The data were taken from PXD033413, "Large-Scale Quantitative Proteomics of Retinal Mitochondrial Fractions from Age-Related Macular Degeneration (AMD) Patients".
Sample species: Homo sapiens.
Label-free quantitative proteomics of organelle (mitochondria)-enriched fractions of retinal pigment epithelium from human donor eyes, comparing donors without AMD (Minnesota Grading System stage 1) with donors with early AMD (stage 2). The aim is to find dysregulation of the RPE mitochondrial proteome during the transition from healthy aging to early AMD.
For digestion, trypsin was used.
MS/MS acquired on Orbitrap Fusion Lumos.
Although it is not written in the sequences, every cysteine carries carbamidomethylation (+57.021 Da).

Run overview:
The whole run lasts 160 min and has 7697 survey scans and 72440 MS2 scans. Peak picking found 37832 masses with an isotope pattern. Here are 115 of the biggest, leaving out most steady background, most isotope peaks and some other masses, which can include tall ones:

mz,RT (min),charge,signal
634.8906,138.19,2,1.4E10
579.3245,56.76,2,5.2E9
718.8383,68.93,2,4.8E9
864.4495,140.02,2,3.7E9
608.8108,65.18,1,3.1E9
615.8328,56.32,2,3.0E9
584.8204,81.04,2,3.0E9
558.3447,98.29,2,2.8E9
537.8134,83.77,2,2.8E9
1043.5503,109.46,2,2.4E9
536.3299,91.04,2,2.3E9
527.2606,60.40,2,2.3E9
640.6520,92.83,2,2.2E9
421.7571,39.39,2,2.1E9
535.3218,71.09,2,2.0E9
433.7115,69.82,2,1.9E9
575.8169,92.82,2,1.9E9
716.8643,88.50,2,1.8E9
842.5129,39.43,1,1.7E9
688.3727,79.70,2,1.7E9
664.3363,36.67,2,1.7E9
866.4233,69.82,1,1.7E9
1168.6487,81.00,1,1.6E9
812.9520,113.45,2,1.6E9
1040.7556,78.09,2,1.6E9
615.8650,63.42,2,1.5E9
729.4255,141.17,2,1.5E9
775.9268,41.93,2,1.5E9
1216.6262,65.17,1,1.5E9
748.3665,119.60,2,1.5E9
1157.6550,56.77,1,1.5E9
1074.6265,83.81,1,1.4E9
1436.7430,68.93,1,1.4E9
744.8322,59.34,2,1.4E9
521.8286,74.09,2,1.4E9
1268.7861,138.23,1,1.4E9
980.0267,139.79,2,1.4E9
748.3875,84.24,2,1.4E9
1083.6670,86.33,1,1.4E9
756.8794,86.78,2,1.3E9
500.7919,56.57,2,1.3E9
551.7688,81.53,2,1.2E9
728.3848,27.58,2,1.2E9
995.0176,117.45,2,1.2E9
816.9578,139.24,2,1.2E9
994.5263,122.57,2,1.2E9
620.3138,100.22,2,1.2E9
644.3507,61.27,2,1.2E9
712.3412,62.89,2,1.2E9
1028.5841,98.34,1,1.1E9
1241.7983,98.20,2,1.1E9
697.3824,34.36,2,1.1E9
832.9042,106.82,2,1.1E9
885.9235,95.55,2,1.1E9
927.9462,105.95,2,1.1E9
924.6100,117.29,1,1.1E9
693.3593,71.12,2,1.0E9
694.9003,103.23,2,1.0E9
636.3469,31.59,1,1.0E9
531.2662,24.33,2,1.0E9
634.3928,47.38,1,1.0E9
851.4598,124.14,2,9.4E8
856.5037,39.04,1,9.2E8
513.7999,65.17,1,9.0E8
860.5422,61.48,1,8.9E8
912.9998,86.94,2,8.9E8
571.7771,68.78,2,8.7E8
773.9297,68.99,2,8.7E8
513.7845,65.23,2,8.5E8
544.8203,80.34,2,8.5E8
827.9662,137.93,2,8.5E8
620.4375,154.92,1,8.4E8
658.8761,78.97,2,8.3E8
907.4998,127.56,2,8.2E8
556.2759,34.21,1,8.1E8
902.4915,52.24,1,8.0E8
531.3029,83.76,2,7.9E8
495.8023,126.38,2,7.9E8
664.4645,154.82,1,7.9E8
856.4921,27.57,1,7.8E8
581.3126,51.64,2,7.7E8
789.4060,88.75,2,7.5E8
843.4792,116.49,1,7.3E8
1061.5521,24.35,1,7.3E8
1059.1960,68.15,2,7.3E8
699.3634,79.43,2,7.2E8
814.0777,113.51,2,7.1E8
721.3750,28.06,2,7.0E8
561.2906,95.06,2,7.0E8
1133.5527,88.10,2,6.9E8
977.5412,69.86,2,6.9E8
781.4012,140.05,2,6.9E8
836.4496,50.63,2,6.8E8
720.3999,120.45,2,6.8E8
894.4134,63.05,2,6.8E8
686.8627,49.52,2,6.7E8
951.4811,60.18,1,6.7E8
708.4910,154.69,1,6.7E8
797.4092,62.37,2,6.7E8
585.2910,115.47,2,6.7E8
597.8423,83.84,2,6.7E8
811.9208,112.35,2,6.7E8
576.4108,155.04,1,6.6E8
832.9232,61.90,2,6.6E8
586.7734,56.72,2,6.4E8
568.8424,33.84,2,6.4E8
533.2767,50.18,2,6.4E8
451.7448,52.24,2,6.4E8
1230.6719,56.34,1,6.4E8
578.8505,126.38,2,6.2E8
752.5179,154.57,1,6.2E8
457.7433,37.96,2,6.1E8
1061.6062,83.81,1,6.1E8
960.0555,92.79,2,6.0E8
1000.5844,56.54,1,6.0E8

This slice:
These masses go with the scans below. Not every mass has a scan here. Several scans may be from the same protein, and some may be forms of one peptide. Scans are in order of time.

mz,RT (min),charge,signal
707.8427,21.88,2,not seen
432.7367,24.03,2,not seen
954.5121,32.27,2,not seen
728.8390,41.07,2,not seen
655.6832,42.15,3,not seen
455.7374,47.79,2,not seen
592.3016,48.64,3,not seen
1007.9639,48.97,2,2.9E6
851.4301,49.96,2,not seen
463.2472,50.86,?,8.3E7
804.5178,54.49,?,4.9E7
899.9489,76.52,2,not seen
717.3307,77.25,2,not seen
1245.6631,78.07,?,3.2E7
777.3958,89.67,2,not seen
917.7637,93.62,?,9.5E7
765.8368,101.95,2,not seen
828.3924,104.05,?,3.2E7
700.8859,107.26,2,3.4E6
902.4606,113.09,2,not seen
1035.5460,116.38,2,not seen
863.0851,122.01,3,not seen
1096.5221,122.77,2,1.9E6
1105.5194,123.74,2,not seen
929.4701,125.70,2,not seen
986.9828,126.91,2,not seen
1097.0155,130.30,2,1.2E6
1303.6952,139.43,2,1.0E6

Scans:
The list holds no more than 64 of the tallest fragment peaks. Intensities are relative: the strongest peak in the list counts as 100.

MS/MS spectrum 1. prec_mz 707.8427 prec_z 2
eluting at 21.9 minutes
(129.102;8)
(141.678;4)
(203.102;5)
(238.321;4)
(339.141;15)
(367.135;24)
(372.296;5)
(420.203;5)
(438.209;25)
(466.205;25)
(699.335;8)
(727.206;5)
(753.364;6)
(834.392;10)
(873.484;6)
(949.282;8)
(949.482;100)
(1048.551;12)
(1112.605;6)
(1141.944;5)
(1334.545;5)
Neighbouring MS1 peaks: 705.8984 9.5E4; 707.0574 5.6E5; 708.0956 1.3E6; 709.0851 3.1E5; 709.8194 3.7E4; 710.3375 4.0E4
Ions assigned: y8 949.482, a5 438.209, b5 466.205, b4 367.135, a4 339.141, y9 1048.551, precursor-NH3^2+ 699.335, y6 753.364
Likeliest peptide: GGDHVPVSHEQPR
ID confidence: fairly high, 90%
Competing matches: nothing close
Source protein: Solute carrier family 38 member 10 (SLC38A10, Q9HBR0)

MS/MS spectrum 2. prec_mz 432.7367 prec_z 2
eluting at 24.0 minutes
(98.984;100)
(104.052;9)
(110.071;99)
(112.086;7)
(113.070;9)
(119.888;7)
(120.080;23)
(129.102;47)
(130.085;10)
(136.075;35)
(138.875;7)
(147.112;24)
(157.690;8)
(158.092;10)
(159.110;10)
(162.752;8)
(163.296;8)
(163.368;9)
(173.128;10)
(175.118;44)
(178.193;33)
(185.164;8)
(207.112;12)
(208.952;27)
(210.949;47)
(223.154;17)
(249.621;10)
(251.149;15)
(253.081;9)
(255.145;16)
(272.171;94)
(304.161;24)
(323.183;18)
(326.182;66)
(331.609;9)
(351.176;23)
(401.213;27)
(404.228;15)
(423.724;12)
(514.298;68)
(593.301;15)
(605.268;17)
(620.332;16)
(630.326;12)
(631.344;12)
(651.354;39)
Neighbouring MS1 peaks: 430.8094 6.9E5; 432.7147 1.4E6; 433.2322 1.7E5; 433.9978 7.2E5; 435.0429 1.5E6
Ions assigned: immonium H 110.071, y2 272.171, y4 514.298, y5^2+ 326.182, y1 175.118, y5 651.354, y3 401.213, b4 351.176, a4 323.183, int HI-CO 223.154, y2-NH3 255.145, b6 593.301, int HI 251.149, y7^2+ 404.228, y1-NH3 158.092, immonium R-NH3 112.086
Likeliest peptide: GGVHIEPR
ID confidence: high, 99%
Competing matches: nothing close
Source protein: NADH dehydrogenase [ubiquinone] 1 beta subcomplex subunit 2, mitochondrial (NDUFB2, O95178)

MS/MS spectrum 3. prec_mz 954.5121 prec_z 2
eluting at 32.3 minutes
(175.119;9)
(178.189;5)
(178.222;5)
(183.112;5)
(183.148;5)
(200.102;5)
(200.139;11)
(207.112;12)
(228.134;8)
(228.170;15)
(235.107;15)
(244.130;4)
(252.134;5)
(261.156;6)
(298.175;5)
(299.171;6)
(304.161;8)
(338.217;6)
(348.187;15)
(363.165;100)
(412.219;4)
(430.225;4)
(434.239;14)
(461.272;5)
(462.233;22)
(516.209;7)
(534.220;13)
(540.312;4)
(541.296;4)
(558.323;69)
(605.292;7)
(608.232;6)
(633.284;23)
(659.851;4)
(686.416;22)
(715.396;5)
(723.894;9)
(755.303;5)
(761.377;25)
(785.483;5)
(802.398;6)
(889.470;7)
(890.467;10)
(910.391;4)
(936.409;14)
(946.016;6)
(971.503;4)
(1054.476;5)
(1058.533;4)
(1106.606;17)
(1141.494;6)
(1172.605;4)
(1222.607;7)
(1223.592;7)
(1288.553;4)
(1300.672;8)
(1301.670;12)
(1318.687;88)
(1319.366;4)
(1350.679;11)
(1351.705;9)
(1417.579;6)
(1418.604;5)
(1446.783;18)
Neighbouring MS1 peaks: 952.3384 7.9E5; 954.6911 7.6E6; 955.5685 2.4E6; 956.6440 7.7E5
Ions assigned: b3 363.165, y12 1318.687, y5 558.323, int PDGTYV 633.284, y6 686.416, b4 462.233, y13 1446.783, y10 1106.606, int VK 228.170, b2 235.107, y3 348.187, a4 434.239, int PDGTY 534.220, a2 207.112, y12-NH3 1301.670, int QV-CO 200.139, b12 1350.679, y13^2+ 723.894, y12-H2O 1300.672, int QV 228.134, b11 1222.607, b7 802.398, y2 261.156, precursor-NH3^2+ 946.016, int AQV 299.171, int AQ 200.102, y4 461.272, y7 785.483, int PLS 298.175, y13-NH3^2+ 715.396, y5-H2O 540.312, int PLSN 412.219, y12^2+ 659.851, y2-NH3 244.130, y5-NH3 541.296, b8^2+ 430.225
Likeliest peptide: YAQVKPDGTYVKPLSNK
ID confidence: high, 99%
Competing matches: nothing close
Source protein: Peroxisomal acyl-coenzyme A oxidase 1 (ACOX1, Q15067)

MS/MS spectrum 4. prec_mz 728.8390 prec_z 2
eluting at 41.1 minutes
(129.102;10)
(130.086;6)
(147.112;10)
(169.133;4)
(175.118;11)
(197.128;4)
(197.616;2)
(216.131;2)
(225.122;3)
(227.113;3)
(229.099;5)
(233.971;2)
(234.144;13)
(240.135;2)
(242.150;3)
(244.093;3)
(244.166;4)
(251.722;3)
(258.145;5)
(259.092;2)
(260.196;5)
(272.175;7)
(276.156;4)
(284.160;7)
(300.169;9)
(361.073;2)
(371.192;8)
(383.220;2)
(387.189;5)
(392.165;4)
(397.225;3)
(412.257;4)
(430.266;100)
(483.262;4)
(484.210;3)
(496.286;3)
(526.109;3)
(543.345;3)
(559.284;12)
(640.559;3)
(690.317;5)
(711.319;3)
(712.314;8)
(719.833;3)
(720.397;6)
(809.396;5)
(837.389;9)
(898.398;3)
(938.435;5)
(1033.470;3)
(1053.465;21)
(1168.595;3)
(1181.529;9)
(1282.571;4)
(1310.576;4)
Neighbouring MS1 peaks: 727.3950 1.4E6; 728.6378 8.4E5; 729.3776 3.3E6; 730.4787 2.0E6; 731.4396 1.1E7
Ions assigned: b9 1053.465, b5 559.284, y1 147.112, y1-H2O 129.102, b10 1181.529, b7 837.389, y1-NH3 130.086, b6 690.317, y3-NH3 387.189, b8 938.435, a7 809.396, y2-H2O 258.145, b11 1310.576, y2 276.156, a11 1282.571, b2-NH3 227.113, precursor-H2O^2+ 719.833, y7 898.398
Likeliest peptide: SRVTDMFTDQEK
ID confidence: high, 99%
Competing matches: nothing close
Source protein: Coiled-coil domain-containing protein 90B, mitochondrial (CCDC90B, Q9GZT6)

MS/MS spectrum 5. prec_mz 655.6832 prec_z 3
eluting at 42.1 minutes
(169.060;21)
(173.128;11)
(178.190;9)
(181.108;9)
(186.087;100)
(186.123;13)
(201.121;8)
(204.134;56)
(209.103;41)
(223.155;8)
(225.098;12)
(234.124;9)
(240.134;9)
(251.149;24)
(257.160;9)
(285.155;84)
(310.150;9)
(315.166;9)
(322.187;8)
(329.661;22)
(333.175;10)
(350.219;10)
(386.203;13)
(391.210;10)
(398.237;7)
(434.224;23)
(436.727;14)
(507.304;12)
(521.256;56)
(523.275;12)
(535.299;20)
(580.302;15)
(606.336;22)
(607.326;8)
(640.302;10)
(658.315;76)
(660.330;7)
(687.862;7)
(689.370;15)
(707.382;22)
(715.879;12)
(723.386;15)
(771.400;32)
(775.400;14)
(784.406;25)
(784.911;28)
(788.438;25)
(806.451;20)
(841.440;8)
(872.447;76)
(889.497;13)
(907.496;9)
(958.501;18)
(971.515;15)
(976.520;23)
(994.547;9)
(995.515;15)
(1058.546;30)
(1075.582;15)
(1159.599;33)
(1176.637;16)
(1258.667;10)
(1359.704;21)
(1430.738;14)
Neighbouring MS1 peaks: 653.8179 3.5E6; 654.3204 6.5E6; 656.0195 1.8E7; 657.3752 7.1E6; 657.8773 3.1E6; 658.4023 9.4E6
Ions assigned: b2 186.087, b3 285.155, y8 872.447, y6 658.315, y2 204.134, y5 521.256, y4-NH3^2+ 209.103, y11 1159.599, y7 771.400, y10 1058.546, y15^2+ M+1 784.911, b8-H2O 788.438, y15^2+ 784.406, int IH 251.149, b10-H2O 976.520, y4 434.224, y6^2+ 329.661, b6 606.336, b7 707.382, b2-NH3 169.060, y13 1359.704, b8 806.451, b5 535.299, b12-H2O 1176.637, y9 971.515, b11-H2O 1075.582, y11^2+ 580.302, b7-H2O 689.370, y8^2+ 436.727, y14 1430.738, y15-H2O^2+ 775.400, y2-H2O 186.123, y7^2+ 386.203, a5 507.304, y14^2+ 715.879, int HS 225.098, int TV-CO 173.128, y6-H2O 640.302, y3 333.175, y12 1258.667, int VIH 350.219, int HAT 310.150, a3 257.160, y3-H2O 315.166, b9 907.496, int IHA 322.187, int IH-CO 223.155, int TV 201.121, b4 398.237
Likeliest peptide: ANVIHATVTSVTLHSTEGK
ID confidence: high, 99%
Competing matches: nothing close
Source protein: Prenylcysteine oxidase 1-like (PCYOX1L, Q8NBM8)

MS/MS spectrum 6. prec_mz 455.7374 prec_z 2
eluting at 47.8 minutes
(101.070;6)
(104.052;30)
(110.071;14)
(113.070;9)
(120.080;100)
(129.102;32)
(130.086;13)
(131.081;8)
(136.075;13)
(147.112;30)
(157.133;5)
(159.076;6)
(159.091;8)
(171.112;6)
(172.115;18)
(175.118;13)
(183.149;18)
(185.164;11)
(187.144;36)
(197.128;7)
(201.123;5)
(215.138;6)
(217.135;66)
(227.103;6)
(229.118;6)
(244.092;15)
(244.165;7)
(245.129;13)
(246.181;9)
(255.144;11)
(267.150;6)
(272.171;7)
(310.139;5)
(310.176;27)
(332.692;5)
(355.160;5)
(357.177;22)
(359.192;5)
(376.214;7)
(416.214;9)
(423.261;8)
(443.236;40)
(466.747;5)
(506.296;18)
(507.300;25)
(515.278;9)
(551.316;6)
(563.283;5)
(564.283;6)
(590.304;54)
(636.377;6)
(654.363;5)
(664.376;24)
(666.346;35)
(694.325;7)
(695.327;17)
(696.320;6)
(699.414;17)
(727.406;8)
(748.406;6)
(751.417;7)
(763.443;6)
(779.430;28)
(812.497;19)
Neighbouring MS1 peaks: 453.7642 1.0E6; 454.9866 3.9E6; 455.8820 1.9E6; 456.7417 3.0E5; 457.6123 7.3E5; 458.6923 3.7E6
Ions assigned: a2 217.135, y5 666.346, y1-H2O 129.102, y1 147.112, immonium M 104.052, y6 779.430, y2 310.176, int LDQ 357.177, y1-NH3 130.086, immonium Y 136.075, b2 245.129, y3 423.261, y4 551.316, immonium Q 101.070
Likeliest peptide: MLDQLYK
ID confidence: high, 99%
Competing matches: nothing close
Source protein: Plexin-B1 (PLXNB1, O43157)

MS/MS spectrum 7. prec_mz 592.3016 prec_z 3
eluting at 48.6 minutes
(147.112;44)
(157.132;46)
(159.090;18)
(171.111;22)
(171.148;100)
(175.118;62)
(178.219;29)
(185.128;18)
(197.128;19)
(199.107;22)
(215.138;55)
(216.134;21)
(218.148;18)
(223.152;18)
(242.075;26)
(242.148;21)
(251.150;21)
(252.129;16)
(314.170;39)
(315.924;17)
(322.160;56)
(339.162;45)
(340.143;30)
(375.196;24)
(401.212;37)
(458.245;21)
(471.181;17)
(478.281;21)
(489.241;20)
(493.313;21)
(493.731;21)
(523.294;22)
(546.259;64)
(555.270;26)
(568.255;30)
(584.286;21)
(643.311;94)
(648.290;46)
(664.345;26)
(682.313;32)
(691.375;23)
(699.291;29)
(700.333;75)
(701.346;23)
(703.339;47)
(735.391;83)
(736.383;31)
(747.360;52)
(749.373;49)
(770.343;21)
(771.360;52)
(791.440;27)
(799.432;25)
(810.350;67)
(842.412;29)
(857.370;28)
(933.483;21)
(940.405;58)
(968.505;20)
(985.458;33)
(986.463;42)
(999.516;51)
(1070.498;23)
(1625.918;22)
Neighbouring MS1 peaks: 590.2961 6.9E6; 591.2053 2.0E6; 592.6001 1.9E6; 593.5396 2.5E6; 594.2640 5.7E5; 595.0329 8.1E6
Ions assigned: y7 643.311, b6 735.391, y8 700.333, y6 546.259, y1 175.118, y7^2+ 322.160, y9 771.360, y8-H2O 682.313, b16^2+ 736.383, y10 842.412, b5 664.345, y3 375.196, b8 933.483, b2 251.150, b8-H2O^2+ 458.245, b4 478.281, y5 489.241, a2 223.152, immonium W 159.090
Likeliest peptide: LHVQWAPTAAGPGGGAER
ID confidence: high, 99%
Competing matches: nothing close
Source protein: Peroxisomal leader peptide-processing protease (TYSND1, Q2T9J0)

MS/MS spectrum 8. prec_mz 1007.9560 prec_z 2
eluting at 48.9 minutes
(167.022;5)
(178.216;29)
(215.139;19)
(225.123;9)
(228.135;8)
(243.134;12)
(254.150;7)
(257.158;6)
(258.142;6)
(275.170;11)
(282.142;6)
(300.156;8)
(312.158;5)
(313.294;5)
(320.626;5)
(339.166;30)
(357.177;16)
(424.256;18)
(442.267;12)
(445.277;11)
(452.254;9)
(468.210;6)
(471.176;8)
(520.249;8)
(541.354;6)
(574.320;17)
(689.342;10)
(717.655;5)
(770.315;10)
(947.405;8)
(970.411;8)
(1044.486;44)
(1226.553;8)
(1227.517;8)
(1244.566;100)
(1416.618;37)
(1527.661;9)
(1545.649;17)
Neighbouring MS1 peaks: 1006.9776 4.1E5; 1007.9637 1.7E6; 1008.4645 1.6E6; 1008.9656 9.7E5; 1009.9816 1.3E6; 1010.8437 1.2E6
Ions assigned: y11 1244.566, y9 1044.486, y13 1416.618, b4-H2O 339.166, a2 215.139, y14 1545.649, y5 574.320, b4 357.177, b2 243.134, y2 275.170, y4 445.277, y6 689.342, b5-H2O 452.254, b2-H2O 225.123, int PEED 471.176, int LGG 228.135, b3 300.156, y11-H2O 1226.553, b3-H2O 282.142, y2-NH3 258.142
Likeliest peptide: ELGGLEGDP[+15.9949]SPEEDEGIQK
ID confidence: medium, 70%
Competing matches: nothing close
Source protein: Protein canopy homolog 3 (CNPY3, Q9BT09), if the peptide is right

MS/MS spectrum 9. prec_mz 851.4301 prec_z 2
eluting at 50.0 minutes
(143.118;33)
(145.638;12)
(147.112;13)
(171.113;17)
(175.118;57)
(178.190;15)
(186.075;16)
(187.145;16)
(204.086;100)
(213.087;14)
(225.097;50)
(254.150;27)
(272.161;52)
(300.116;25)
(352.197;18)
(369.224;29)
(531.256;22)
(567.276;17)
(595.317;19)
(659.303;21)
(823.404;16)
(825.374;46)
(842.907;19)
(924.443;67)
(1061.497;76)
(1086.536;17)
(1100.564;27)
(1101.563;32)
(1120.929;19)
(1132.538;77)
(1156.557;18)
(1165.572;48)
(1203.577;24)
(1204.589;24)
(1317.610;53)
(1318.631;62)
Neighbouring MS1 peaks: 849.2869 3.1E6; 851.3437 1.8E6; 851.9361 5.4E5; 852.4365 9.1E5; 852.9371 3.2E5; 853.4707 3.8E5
Ions assigned: y10 1132.538, y9 1061.497, y8 924.443, y1 175.118, y12 1317.610, b3 272.161, y7 825.374, a2 143.118, b3-H2O 254.150, y11 M+1 1204.589, y11 1203.577, y9^2+ 531.256, b2 171.113
Likeliest peptide: GITINAAHVEYS[+27.9949]TAAR
ID confidence: low, 60%
Competing matches: GITINAAHVEYST[+27.9949]AAR - very low, 25%
Source protein: Elongation factor Tu, mitochondrial (TUFM, P49411)

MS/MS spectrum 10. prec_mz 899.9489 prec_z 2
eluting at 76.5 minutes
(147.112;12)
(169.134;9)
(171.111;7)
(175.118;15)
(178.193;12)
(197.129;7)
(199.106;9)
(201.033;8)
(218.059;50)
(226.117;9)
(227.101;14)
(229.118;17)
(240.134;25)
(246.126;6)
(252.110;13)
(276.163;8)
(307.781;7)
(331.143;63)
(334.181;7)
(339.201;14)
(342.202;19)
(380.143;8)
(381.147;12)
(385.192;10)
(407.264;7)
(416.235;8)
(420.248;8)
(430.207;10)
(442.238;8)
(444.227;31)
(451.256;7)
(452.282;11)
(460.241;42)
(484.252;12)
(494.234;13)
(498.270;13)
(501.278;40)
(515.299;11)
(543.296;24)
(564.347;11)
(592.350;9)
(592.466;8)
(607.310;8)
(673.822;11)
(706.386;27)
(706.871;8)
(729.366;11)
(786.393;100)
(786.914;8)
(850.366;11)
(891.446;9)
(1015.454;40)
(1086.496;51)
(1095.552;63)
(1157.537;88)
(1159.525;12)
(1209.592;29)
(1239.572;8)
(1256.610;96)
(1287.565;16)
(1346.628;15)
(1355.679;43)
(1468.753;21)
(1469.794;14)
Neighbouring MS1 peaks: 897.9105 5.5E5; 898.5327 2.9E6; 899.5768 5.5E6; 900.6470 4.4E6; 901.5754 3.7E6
Ions assigned: y7 786.393, y12 1256.610, y11 1157.537, b3 331.143, y10 1086.496, b2 218.059, y13 1355.679, y4 501.278, y9 1015.454, b4 444.227, b5 543.296, y14 1468.753, y1 175.118, y4-NH3 484.252, y6 729.366, a5 515.299, int PQ 226.117, precursor-NH3^2+ 891.446, y12-NH3 1239.572, y2 276.163, a4 416.235, int VA 171.111
Likeliest peptide: GCILVVAANDGPMPQTR
ID confidence: high, 99%
Competing matches: nothing close
Source protein: Elongation factor Tu, mitochondrial (TUFM, P49411)

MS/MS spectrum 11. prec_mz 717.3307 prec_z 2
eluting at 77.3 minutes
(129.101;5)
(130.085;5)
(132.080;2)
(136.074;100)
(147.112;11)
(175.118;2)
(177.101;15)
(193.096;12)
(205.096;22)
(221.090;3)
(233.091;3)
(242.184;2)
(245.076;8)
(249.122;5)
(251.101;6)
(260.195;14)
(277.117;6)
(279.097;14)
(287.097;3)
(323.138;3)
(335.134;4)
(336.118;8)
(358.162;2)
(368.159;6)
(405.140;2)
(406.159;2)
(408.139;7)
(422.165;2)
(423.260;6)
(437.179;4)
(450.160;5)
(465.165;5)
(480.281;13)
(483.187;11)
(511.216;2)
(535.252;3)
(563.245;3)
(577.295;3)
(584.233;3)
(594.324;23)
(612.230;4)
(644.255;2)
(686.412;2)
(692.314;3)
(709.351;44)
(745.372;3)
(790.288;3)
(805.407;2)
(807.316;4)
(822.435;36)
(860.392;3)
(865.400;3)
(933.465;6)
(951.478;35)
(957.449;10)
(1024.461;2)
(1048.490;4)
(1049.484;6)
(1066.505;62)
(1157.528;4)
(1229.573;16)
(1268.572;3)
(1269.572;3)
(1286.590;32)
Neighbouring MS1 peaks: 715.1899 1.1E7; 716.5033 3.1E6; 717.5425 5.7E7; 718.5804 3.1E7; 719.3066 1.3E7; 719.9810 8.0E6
Ions assigned: immonium Y 136.074, y9 1066.505, y6 709.351, y7 822.435, y8 951.478, y11 1286.590, y5 594.324, b2 205.096, y10 1229.573, a2 177.101, int YD 279.097, y2 260.195, y4 480.281, int GY-CO 193.096, b4 483.187, y1 147.112, int GYD 336.118, int DE 245.076, int YDE 408.139, y8-H2O 933.465, b3 368.159, int YD-CO 251.101, y9-NH3 1049.484, y3 423.260, y1-NH3 130.085, int DNGY 450.160, y1-H2O 129.101, int NGY 335.134, y9-H2O 1048.490, b5 612.230, y11-NH3 1269.572, int GY 221.090, int DNG 287.097, a5 584.233, y11-H2O 1268.572, y5-NH3 577.295, int DEI 358.162, y7-NH3 805.407, y2-H2O 242.184
Likeliest peptide: FGYDEIDNGYLK
ID confidence: high, 99%
Competing matches: nothing close
Source protein: Peroxisomal acyl-coenzyme A oxidase 1 (ACOX1, Q15067)

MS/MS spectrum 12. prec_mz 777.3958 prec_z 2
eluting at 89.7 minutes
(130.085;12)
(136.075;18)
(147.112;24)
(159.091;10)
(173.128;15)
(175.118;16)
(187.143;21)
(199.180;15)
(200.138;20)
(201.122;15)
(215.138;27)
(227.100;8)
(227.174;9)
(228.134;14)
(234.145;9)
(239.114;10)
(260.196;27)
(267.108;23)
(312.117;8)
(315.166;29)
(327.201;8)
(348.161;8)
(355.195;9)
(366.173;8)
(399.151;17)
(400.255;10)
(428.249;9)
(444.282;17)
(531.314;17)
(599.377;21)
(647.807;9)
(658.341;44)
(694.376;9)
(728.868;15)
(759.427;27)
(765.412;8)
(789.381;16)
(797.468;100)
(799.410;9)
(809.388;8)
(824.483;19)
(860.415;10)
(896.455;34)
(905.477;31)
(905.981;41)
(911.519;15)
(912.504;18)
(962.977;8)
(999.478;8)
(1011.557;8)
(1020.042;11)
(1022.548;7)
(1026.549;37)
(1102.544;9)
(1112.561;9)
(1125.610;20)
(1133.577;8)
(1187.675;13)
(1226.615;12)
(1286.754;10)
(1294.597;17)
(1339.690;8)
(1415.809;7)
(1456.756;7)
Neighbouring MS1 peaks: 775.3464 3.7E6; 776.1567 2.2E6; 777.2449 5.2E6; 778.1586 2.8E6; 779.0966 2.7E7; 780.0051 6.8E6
Ions assigned: y6 658.341, b8 896.455, y2 260.196, y1 147.112, int PGED 399.151, b12 1294.597, y7 789.381, y13^2+ 728.868, y1-NH3 130.085, y8 860.415, int PEK 355.195, y10 1102.544, b6 694.376, b12^2+ 647.807, b7 765.412
Likeliest peptide: PPEKELAMPGEDLK
ID confidence: high, 99%
Competing matches: nothing close
Source protein: Elongation factor Tu, mitochondrial (TUFM, P49411)

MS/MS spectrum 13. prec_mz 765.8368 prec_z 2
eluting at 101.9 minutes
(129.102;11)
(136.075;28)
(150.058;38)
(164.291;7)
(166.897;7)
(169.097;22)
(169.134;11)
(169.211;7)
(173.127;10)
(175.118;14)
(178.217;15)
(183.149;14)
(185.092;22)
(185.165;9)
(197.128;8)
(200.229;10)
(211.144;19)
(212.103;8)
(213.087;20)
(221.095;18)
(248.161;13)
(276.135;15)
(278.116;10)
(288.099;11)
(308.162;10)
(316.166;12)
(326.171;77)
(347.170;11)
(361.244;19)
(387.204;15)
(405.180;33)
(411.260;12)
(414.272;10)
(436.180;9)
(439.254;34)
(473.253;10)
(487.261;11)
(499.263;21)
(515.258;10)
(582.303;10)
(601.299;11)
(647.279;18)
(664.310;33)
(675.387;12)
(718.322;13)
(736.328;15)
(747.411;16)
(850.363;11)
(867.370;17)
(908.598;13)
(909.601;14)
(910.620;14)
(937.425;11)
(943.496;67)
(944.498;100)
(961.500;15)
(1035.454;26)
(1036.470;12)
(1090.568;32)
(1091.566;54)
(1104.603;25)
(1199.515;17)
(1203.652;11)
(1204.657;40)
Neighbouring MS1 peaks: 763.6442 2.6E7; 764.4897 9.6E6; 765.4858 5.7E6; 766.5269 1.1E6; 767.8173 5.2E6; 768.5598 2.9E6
Ions assigned: y1 150.058, y7 664.310, immonium Y 136.075, b11 1035.454, b7-H2O 647.279, y2 221.095, b9 867.370, b8 736.328, y10 937.425, y3 278.116
Likeliest peptide: ASYGQSAAMPAFAGAM
ID confidence: fairly high, 90%
Competing matches: nothing close
Source protein: Prenylcysteine oxidase 1-like (PCYOX1L, Q8NBM8)

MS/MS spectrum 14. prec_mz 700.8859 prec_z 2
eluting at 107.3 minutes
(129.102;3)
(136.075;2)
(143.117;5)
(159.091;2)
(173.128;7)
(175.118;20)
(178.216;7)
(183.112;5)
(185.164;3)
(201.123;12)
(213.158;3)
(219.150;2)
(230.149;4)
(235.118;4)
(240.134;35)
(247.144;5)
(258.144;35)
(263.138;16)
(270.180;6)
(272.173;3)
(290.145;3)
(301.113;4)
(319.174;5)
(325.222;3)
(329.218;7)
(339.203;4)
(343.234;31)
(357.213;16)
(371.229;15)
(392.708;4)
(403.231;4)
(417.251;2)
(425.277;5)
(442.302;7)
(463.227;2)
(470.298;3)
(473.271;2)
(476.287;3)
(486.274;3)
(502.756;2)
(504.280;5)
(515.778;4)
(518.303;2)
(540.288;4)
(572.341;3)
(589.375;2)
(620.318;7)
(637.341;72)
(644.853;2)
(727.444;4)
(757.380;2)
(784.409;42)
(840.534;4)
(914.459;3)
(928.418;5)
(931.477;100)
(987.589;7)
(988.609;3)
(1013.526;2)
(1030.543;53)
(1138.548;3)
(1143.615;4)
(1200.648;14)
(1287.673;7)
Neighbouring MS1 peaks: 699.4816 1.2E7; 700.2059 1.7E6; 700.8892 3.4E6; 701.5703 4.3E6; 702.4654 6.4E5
Ions assigned: y7 931.477, y5 637.341, y8 1030.543, y6 784.409, b3 258.144, b3-H2O 240.134, a4 343.234, y1 175.118, int SGLV 357.213, b4 371.229, y10 1200.648, b2 201.123, y11 1287.673, y5-NH3 620.318, a5 442.302, a2 173.128, int GLV 270.180, int VF 247.144, b2-H2O 183.112, y4 540.288, int PH 235.118, y3 403.231, a3 230.149, y6^2+ 392.708, y8^2+ 515.778, b5 470.298, y7-NH3 914.459, int LV-CO 185.164, int LV 213.158, y2 290.145, int VF-CO 219.150, int GLVF 417.251, int PHLD 463.227, y8-NH3 1013.526
Likeliest peptide: LSGLVFFPHLDR
ID confidence: high, 99%
Competing matches: nothing close
Source protein: Nuclease EXOG, mitochondrial (EXOG, Q9Y2C4)

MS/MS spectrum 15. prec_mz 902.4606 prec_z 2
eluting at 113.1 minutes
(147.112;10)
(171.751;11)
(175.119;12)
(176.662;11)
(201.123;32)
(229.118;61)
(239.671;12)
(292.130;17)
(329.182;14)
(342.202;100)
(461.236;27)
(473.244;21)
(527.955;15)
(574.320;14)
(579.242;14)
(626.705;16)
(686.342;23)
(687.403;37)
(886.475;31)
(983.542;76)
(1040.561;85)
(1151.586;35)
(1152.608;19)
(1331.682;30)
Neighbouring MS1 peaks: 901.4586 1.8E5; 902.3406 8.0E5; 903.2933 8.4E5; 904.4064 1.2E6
Ions assigned: b3 342.202, y10 1040.561, y9 983.542, b2 229.118, y11-NH3 1151.586, a2 201.123, y12 1331.682, b4 473.244, int YQ 292.130, y1 147.112
Likeliest peptide: DLLMYQGPPDTAEIIK
ID confidence: fairly high, 90%
Competing matches: nothing close
Source protein: Alpha-ketoglutarate dehydrogenase component 4 (KGD4, P82909)

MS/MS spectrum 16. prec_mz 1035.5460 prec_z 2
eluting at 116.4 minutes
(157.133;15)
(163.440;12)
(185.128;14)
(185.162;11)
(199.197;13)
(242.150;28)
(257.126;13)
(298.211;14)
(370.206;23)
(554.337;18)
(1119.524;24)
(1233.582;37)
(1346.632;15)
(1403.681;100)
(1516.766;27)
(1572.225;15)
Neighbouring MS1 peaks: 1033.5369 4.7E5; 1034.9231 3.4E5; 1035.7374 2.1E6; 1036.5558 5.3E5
Ions assigned: y13 1403.681, y11 1233.582, int LQ 242.150, y14 1516.766, y10 1119.524, int LQQ 370.206, b5 554.337, a2 157.133, b3 298.211, b2 185.128, int QQ 257.126
Likeliest peptide: AILQQLGLNSTCD[-18.0106]DSILVK
ID confidence: very low, 15%
Competing matches: AILQQLGLNSTCDD[-18.0106]SILVK - very low, 15%; AILQQLGLNST[-18.0106]CDDSILVK - very low, 5%
Source protein: Hexokinase-1 (HK1, P19367), if the peptide is right

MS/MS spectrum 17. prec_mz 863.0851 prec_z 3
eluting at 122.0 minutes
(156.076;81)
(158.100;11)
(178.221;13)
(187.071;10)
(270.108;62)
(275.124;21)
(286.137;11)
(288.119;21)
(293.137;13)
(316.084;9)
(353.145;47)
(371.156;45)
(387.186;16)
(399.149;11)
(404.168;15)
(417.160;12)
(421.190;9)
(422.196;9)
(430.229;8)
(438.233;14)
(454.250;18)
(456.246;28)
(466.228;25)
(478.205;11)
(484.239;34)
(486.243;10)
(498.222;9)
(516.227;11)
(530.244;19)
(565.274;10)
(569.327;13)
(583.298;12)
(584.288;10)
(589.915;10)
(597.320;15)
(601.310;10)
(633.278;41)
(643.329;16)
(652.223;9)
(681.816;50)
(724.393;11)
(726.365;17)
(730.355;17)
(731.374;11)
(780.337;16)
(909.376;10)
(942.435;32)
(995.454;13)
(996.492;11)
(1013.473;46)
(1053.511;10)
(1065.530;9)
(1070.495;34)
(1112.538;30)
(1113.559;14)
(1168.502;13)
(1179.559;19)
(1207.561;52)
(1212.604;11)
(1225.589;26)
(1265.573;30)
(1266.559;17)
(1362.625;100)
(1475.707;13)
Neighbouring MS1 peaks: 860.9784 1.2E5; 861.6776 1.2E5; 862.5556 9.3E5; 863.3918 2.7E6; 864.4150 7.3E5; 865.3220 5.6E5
Ions assigned: y11 1362.625, y1 156.076, b3 270.108, y11^2+ 681.816, b4-H2O 353.145, b10 1013.473, b4 371.156, y5 633.278, b5 484.239, b11 1112.538, y10 1265.573, a5 456.246, b5-H2O 466.228, int ETG 288.119, y2-H2O 275.124, int PPMK 454.250, int PPMKEF 730.355, b7 726.365, int GDTI 387.186, y6 780.337, y3-NH3 404.168, b6 597.320, y2 293.137, y12 1475.707, a6 569.327, y9 1168.502, b10-H2O 995.454, int ETGE 417.160, int PDQH 478.205, int GEV 286.137, int GE 187.071, y7 909.376, y3 421.190
Likeliest peptide: PGDTILETGEVIPPMKEFPDQHH
ID confidence: high, 99%
Competing matches: nothing close
Source protein: NADH dehydrogenase [ubiquinone] 1 beta subcomplex subunit 6 (NDUFB6, O95139)

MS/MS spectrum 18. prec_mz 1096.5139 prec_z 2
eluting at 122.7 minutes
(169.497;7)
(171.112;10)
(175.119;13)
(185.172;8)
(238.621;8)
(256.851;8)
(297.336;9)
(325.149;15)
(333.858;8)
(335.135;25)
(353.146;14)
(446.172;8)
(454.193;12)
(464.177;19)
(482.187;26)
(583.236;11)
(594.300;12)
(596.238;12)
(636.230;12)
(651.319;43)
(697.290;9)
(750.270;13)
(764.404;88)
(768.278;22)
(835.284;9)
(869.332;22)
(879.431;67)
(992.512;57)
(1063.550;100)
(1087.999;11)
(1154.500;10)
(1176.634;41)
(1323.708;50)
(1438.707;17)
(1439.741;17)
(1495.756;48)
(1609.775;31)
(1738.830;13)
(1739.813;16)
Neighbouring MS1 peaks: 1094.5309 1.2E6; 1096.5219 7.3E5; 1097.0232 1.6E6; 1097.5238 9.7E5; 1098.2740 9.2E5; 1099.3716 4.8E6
Ions assigned: y10 1063.550, y7 764.404, y8 879.431, y9 992.512, y12 1323.708, y14 1495.756, y6 651.319, y11 1176.634, y15 1609.775, int PD[-18.0106]GTE 482.187, b4-H2O 335.135, b9 869.332, a4 325.149, b4 353.146, y1 175.119, y16 1738.830, b5 454.193, y5 594.300, b6 583.236, precursor-NH3^2+ 1087.999, a2 171.112
Likeliest peptide: TPD[-18.0106]GTENGDFLALDLGGTNFR
ID confidence: low, 60%
Competing matches: T[-18.0106]PDGTENGDFLALDLGGTNFR - very low, 25%
Source protein: Hexokinase-1 (HK1, P19367)

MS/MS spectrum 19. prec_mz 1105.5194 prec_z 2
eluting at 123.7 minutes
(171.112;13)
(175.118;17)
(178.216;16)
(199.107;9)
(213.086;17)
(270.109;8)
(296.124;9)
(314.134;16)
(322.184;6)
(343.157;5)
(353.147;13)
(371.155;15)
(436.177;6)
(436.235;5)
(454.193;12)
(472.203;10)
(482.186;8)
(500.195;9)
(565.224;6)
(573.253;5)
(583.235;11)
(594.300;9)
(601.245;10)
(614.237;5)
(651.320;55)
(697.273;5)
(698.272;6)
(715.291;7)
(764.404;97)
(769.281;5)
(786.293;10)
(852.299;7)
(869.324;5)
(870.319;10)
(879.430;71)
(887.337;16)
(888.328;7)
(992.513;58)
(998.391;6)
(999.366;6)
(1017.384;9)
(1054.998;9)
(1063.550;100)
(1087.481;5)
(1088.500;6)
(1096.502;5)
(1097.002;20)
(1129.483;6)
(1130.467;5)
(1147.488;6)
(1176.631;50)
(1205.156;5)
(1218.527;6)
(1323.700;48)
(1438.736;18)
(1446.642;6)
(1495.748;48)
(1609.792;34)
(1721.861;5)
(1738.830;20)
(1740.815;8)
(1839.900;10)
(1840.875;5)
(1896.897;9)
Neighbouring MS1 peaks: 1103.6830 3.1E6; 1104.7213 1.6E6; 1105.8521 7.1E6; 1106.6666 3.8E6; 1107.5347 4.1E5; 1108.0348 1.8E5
Ions assigned: y10 1063.550, y7 764.404, y8 879.430, y9 992.513, y6 651.320, y11 1176.631, y12 1323.700, y14 1495.748, y15 1609.792, precursor-NH3^2+ 1097.002, y16 1738.830, y13 1438.736, y1 175.118, int PD 213.086, b3 314.134, b9 887.337, b4 371.155, a2 171.112, b4-H2O 353.147, b5-H2O 454.193, b6-H2O 583.235, b5 472.203, b6 601.245, y17 1839.900, b9-NH3 870.319, b2 199.107, y5 594.300, y20^2+ 1054.998, b10-NH3 1017.384, b3-H2O 296.124, int PDGTE 500.195, y18 1896.897, int PDG 270.109, b7 715.291, b11 1147.488, b14 1446.642, b12 1218.527, y2 322.184, b11-H2O 1129.483, b9-H2O 869.324, b11-NH3 1130.467, precursor-H2O^2+ 1096.502, y3 436.235, a6 573.253, b7-H2O 697.273, int PDGTEN 614.237
Likeliest peptide: TPDGTENGDFLALDLGGTNFR
ID confidence: high, 99%
Competing matches: nothing close
Source protein: Hexokinase-1 (HK1, P19367)

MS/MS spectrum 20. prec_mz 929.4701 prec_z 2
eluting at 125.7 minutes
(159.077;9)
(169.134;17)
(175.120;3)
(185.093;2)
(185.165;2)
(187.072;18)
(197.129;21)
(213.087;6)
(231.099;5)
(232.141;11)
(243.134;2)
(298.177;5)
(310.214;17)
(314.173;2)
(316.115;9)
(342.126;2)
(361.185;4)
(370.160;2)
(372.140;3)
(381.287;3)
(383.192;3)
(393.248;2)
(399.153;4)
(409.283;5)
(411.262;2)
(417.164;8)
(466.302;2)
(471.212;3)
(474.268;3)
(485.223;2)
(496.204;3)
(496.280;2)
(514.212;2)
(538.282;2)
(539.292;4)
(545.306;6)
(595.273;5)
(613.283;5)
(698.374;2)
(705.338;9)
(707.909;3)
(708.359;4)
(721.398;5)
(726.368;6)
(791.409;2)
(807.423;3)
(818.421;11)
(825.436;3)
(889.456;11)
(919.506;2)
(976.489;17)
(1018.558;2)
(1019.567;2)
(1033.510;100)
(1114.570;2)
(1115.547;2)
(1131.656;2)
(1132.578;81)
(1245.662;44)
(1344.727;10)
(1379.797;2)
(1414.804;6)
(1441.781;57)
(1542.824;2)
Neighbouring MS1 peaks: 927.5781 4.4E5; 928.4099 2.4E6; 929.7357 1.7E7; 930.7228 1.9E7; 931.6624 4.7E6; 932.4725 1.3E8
Ions assigned: y10 1033.510, y11 1132.578, y14 1441.781, y12 1245.662, int PV 197.129, b2 187.072, int PVI 310.214, int PV-CO 169.134, y9 976.489, y7 818.421, y8 889.456, y2 232.141, y13 1344.727, b3 316.115, a2 159.077, y6 705.338, b4 417.164, b7 726.368, int ET-H2O 213.087, y5 545.306, y14^2+ 721.398, int PVIV 409.283, int ET 231.099, b6-H2O 595.273, b6 613.283, int TPV 298.177, b7-H2O 708.359, y3 361.185, b4-H2O 399.153, y4 474.268, b8 825.436, b8-H2O 807.423, y1 175.120, b5-H2O 496.204, int TPVI 411.262, y15 1542.824, int LE 243.134, int ALE 314.173, y11-H2O 1114.570, int PVIVG 466.302, y11-NH3 1115.547, a7 698.374, b5 514.212
Likeliest peptide: GEETPVIVGSALCALEGR
ID confidence: high, 99%
Competing matches: nothing close
Source protein: Elongation factor Tu, mitochondrial (TUFM, P49411)

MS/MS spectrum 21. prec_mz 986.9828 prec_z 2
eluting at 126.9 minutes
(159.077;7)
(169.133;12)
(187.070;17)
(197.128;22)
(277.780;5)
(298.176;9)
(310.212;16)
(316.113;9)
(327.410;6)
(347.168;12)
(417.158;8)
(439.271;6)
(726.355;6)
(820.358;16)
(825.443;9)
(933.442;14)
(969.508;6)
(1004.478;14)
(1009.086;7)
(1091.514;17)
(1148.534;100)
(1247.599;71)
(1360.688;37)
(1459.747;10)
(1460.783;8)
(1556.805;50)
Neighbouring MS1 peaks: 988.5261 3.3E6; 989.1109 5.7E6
Relative to scan 20, this peptide measures about 115.03 Da heavier. Shared peaks include scan 20's b2, b3, b4 and b7. Moved by the same mass: scan 20's y2 to 347.168 (y3 here), y6 to 820.358 (y7 here), y7 to 933.442 (y8 here), y8 to 1004.478 (y9 here), y9 to 1091.514 (y10 here).
Ions assigned: y11 1148.534, y12 1247.599, y15 1556.805, y13 1360.688, int PV 197.128, y10 1091.514, b2 187.070, y7 820.358, int PVI 310.212, y9 1004.478, y8 933.442, y3 347.168, int PV-CO 169.133, y14 1459.747, int TPV 298.176, b3 316.113, b4 417.158, a2 159.077, b7 726.355
Likeliest peptide: GEETPVIVGSALCALEGRD
ID confidence: high, 99%
Competing matches: nothing close
Source protein: Elongation factor Tu, mitochondrial (TUFM, P49411)

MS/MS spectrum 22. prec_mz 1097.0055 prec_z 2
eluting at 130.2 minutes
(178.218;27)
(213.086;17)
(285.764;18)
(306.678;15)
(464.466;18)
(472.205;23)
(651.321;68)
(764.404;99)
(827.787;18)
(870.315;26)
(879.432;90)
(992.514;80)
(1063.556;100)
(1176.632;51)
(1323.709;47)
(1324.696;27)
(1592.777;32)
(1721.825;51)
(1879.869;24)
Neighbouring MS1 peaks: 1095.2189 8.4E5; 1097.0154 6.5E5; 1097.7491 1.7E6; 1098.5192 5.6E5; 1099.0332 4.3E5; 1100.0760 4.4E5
Compared with scan 19, this peptide measures about 17.03 Da lighter. Recurring here: that scan's b5, y6, y7, y8, y9, y10, y11 and y12. Shifted by that mass: scan 19's b9 to 870.315, y15 to 1592.777, y16 to 1721.825, y18 to 1879.869.
Ions assigned: y10 1063.556, y7 764.404, y8 879.432, y9 992.514, y6 651.321, y16 1721.825, y11 1176.632, y12 1323.709, y15 1592.777, b9 870.315, y18 1879.869, b5 472.205, int PD 213.086
Likeliest peptide: TPDGTEN[-17.0265]GDFLALDLGGTNFR
ID confidence: medium, 70%
Competing matches: nothing close
Source protein: Hexokinase-1 (HK1, P19367), if the peptide is right

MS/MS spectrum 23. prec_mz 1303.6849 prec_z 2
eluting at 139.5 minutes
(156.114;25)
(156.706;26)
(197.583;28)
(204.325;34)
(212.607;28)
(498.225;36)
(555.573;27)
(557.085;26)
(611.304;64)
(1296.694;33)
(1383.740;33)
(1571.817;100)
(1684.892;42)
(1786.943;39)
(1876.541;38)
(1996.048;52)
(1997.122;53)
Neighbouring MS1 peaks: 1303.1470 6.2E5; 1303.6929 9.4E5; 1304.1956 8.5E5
Ions assigned: y16 1571.817, b6 611.304, y20 1996.048, y17 1684.892, int PADVD 498.225, y14 1383.740, y13 1296.694
Likeliest peptide: IPADVDPLTITSSLSSD[-18.0106]GVLTVNGPR
ID confidence: very low, 20%
Competing matches: IPADVDPLTITSSLSSDGVLT[-18.0106]VNGPR - very low, 5%; IPADVDPLTITSSLS[-18.0106]SDGVLTVNGPR - very low, 5%; IPADVDPLTITSSLSS[-18.0106]DGVLTVNGPR - very low, 5%
Source protein: Alpha-crystallin B chain (CRYAB, P02511), if the peptide is right

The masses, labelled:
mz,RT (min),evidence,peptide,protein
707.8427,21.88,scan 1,GGDHVPVSHEQPR,SLC38A10
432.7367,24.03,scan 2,GGVHIEPR,NDUFB2
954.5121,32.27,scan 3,YAQVKPDGTYVKPLSNK,ACOX1
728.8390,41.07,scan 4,SRVTDMFTDQEK,CCDC90B
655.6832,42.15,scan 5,ANVIHATVTSVTLHSTEGK,PCYOX1L
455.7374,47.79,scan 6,MLDQLYK,PLXNB1
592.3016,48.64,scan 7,LHVQWAPTAAGPGGGAER,TYSND1
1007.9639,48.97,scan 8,ELGGLEGDP[+15.9949]SPEEDEGIQK (uncertain),"CNPY3, if the peptide is right"
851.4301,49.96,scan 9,GITINAAHVEYS[+27.9949]TAAR (site uncertain),TUFM
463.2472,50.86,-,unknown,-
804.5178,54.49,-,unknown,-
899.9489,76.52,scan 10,GCILVVAANDGPMPQTR,TUFM
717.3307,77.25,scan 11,FGYDEIDNGYLK,ACOX1
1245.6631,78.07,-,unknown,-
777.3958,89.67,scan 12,PPEKELAMPGEDLK,TUFM
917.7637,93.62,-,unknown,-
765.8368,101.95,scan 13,ASYGQSAAMPAFAGAM,PCYOX1L
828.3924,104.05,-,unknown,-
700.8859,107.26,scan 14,LSGLVFFPHLDR,EXOG
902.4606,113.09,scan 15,DLLMYQGPPDTAEIIK,KGD4
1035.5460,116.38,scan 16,AILQQLGLNSTCD[-18.0106]DSILVK (only a guess),"HK1, if the peptide is right"
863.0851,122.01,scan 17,PGDTILETGEVIPPMKEFPDQHH,NDUFB6
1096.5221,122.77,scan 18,TPD[-18.0106]GTENGDFLALDLGGTNFR (site uncertain),HK1
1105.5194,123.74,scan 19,TPDGTENGDFLALDLGGTNFR,HK1
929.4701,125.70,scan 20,GEETPVIVGSALCALEGR,TUFM
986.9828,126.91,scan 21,GEETPVIVGSALCALEGRD,TUFM
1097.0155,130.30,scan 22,TPDGTEN[-17.0265]GDFLALDLGGTNFR (uncertain),"HK1, if the peptide is right"
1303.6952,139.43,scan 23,IPADVDPLTITSSLSSD[-18.0106]GVLTVNGPR (only a guess),"CRYAB, if the peptide is right"

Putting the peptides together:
- Scans 3 and 11: 2 peptides of Peroxisomal acyl-coenzyme A oxidase 1 (ACOX1, Q15067). These scans cover residues 230-241 and 256-272 of its 660 residues.
- Scans 5 and 13: 2 peptides of Prenylcysteine oxidase 1-like (PCYOX1L, Q8NBM8). These scans cover residues 215-230 and 259-277 of its 494 residues.
- Scans 9, 10, 12, 20 and 21: 5 peptides of Elongation factor Tu, mitochondrial (TUFM, P49411). These scans cover residues 108-123, 149-165, 213-231 and 395-408 of its 455 residues.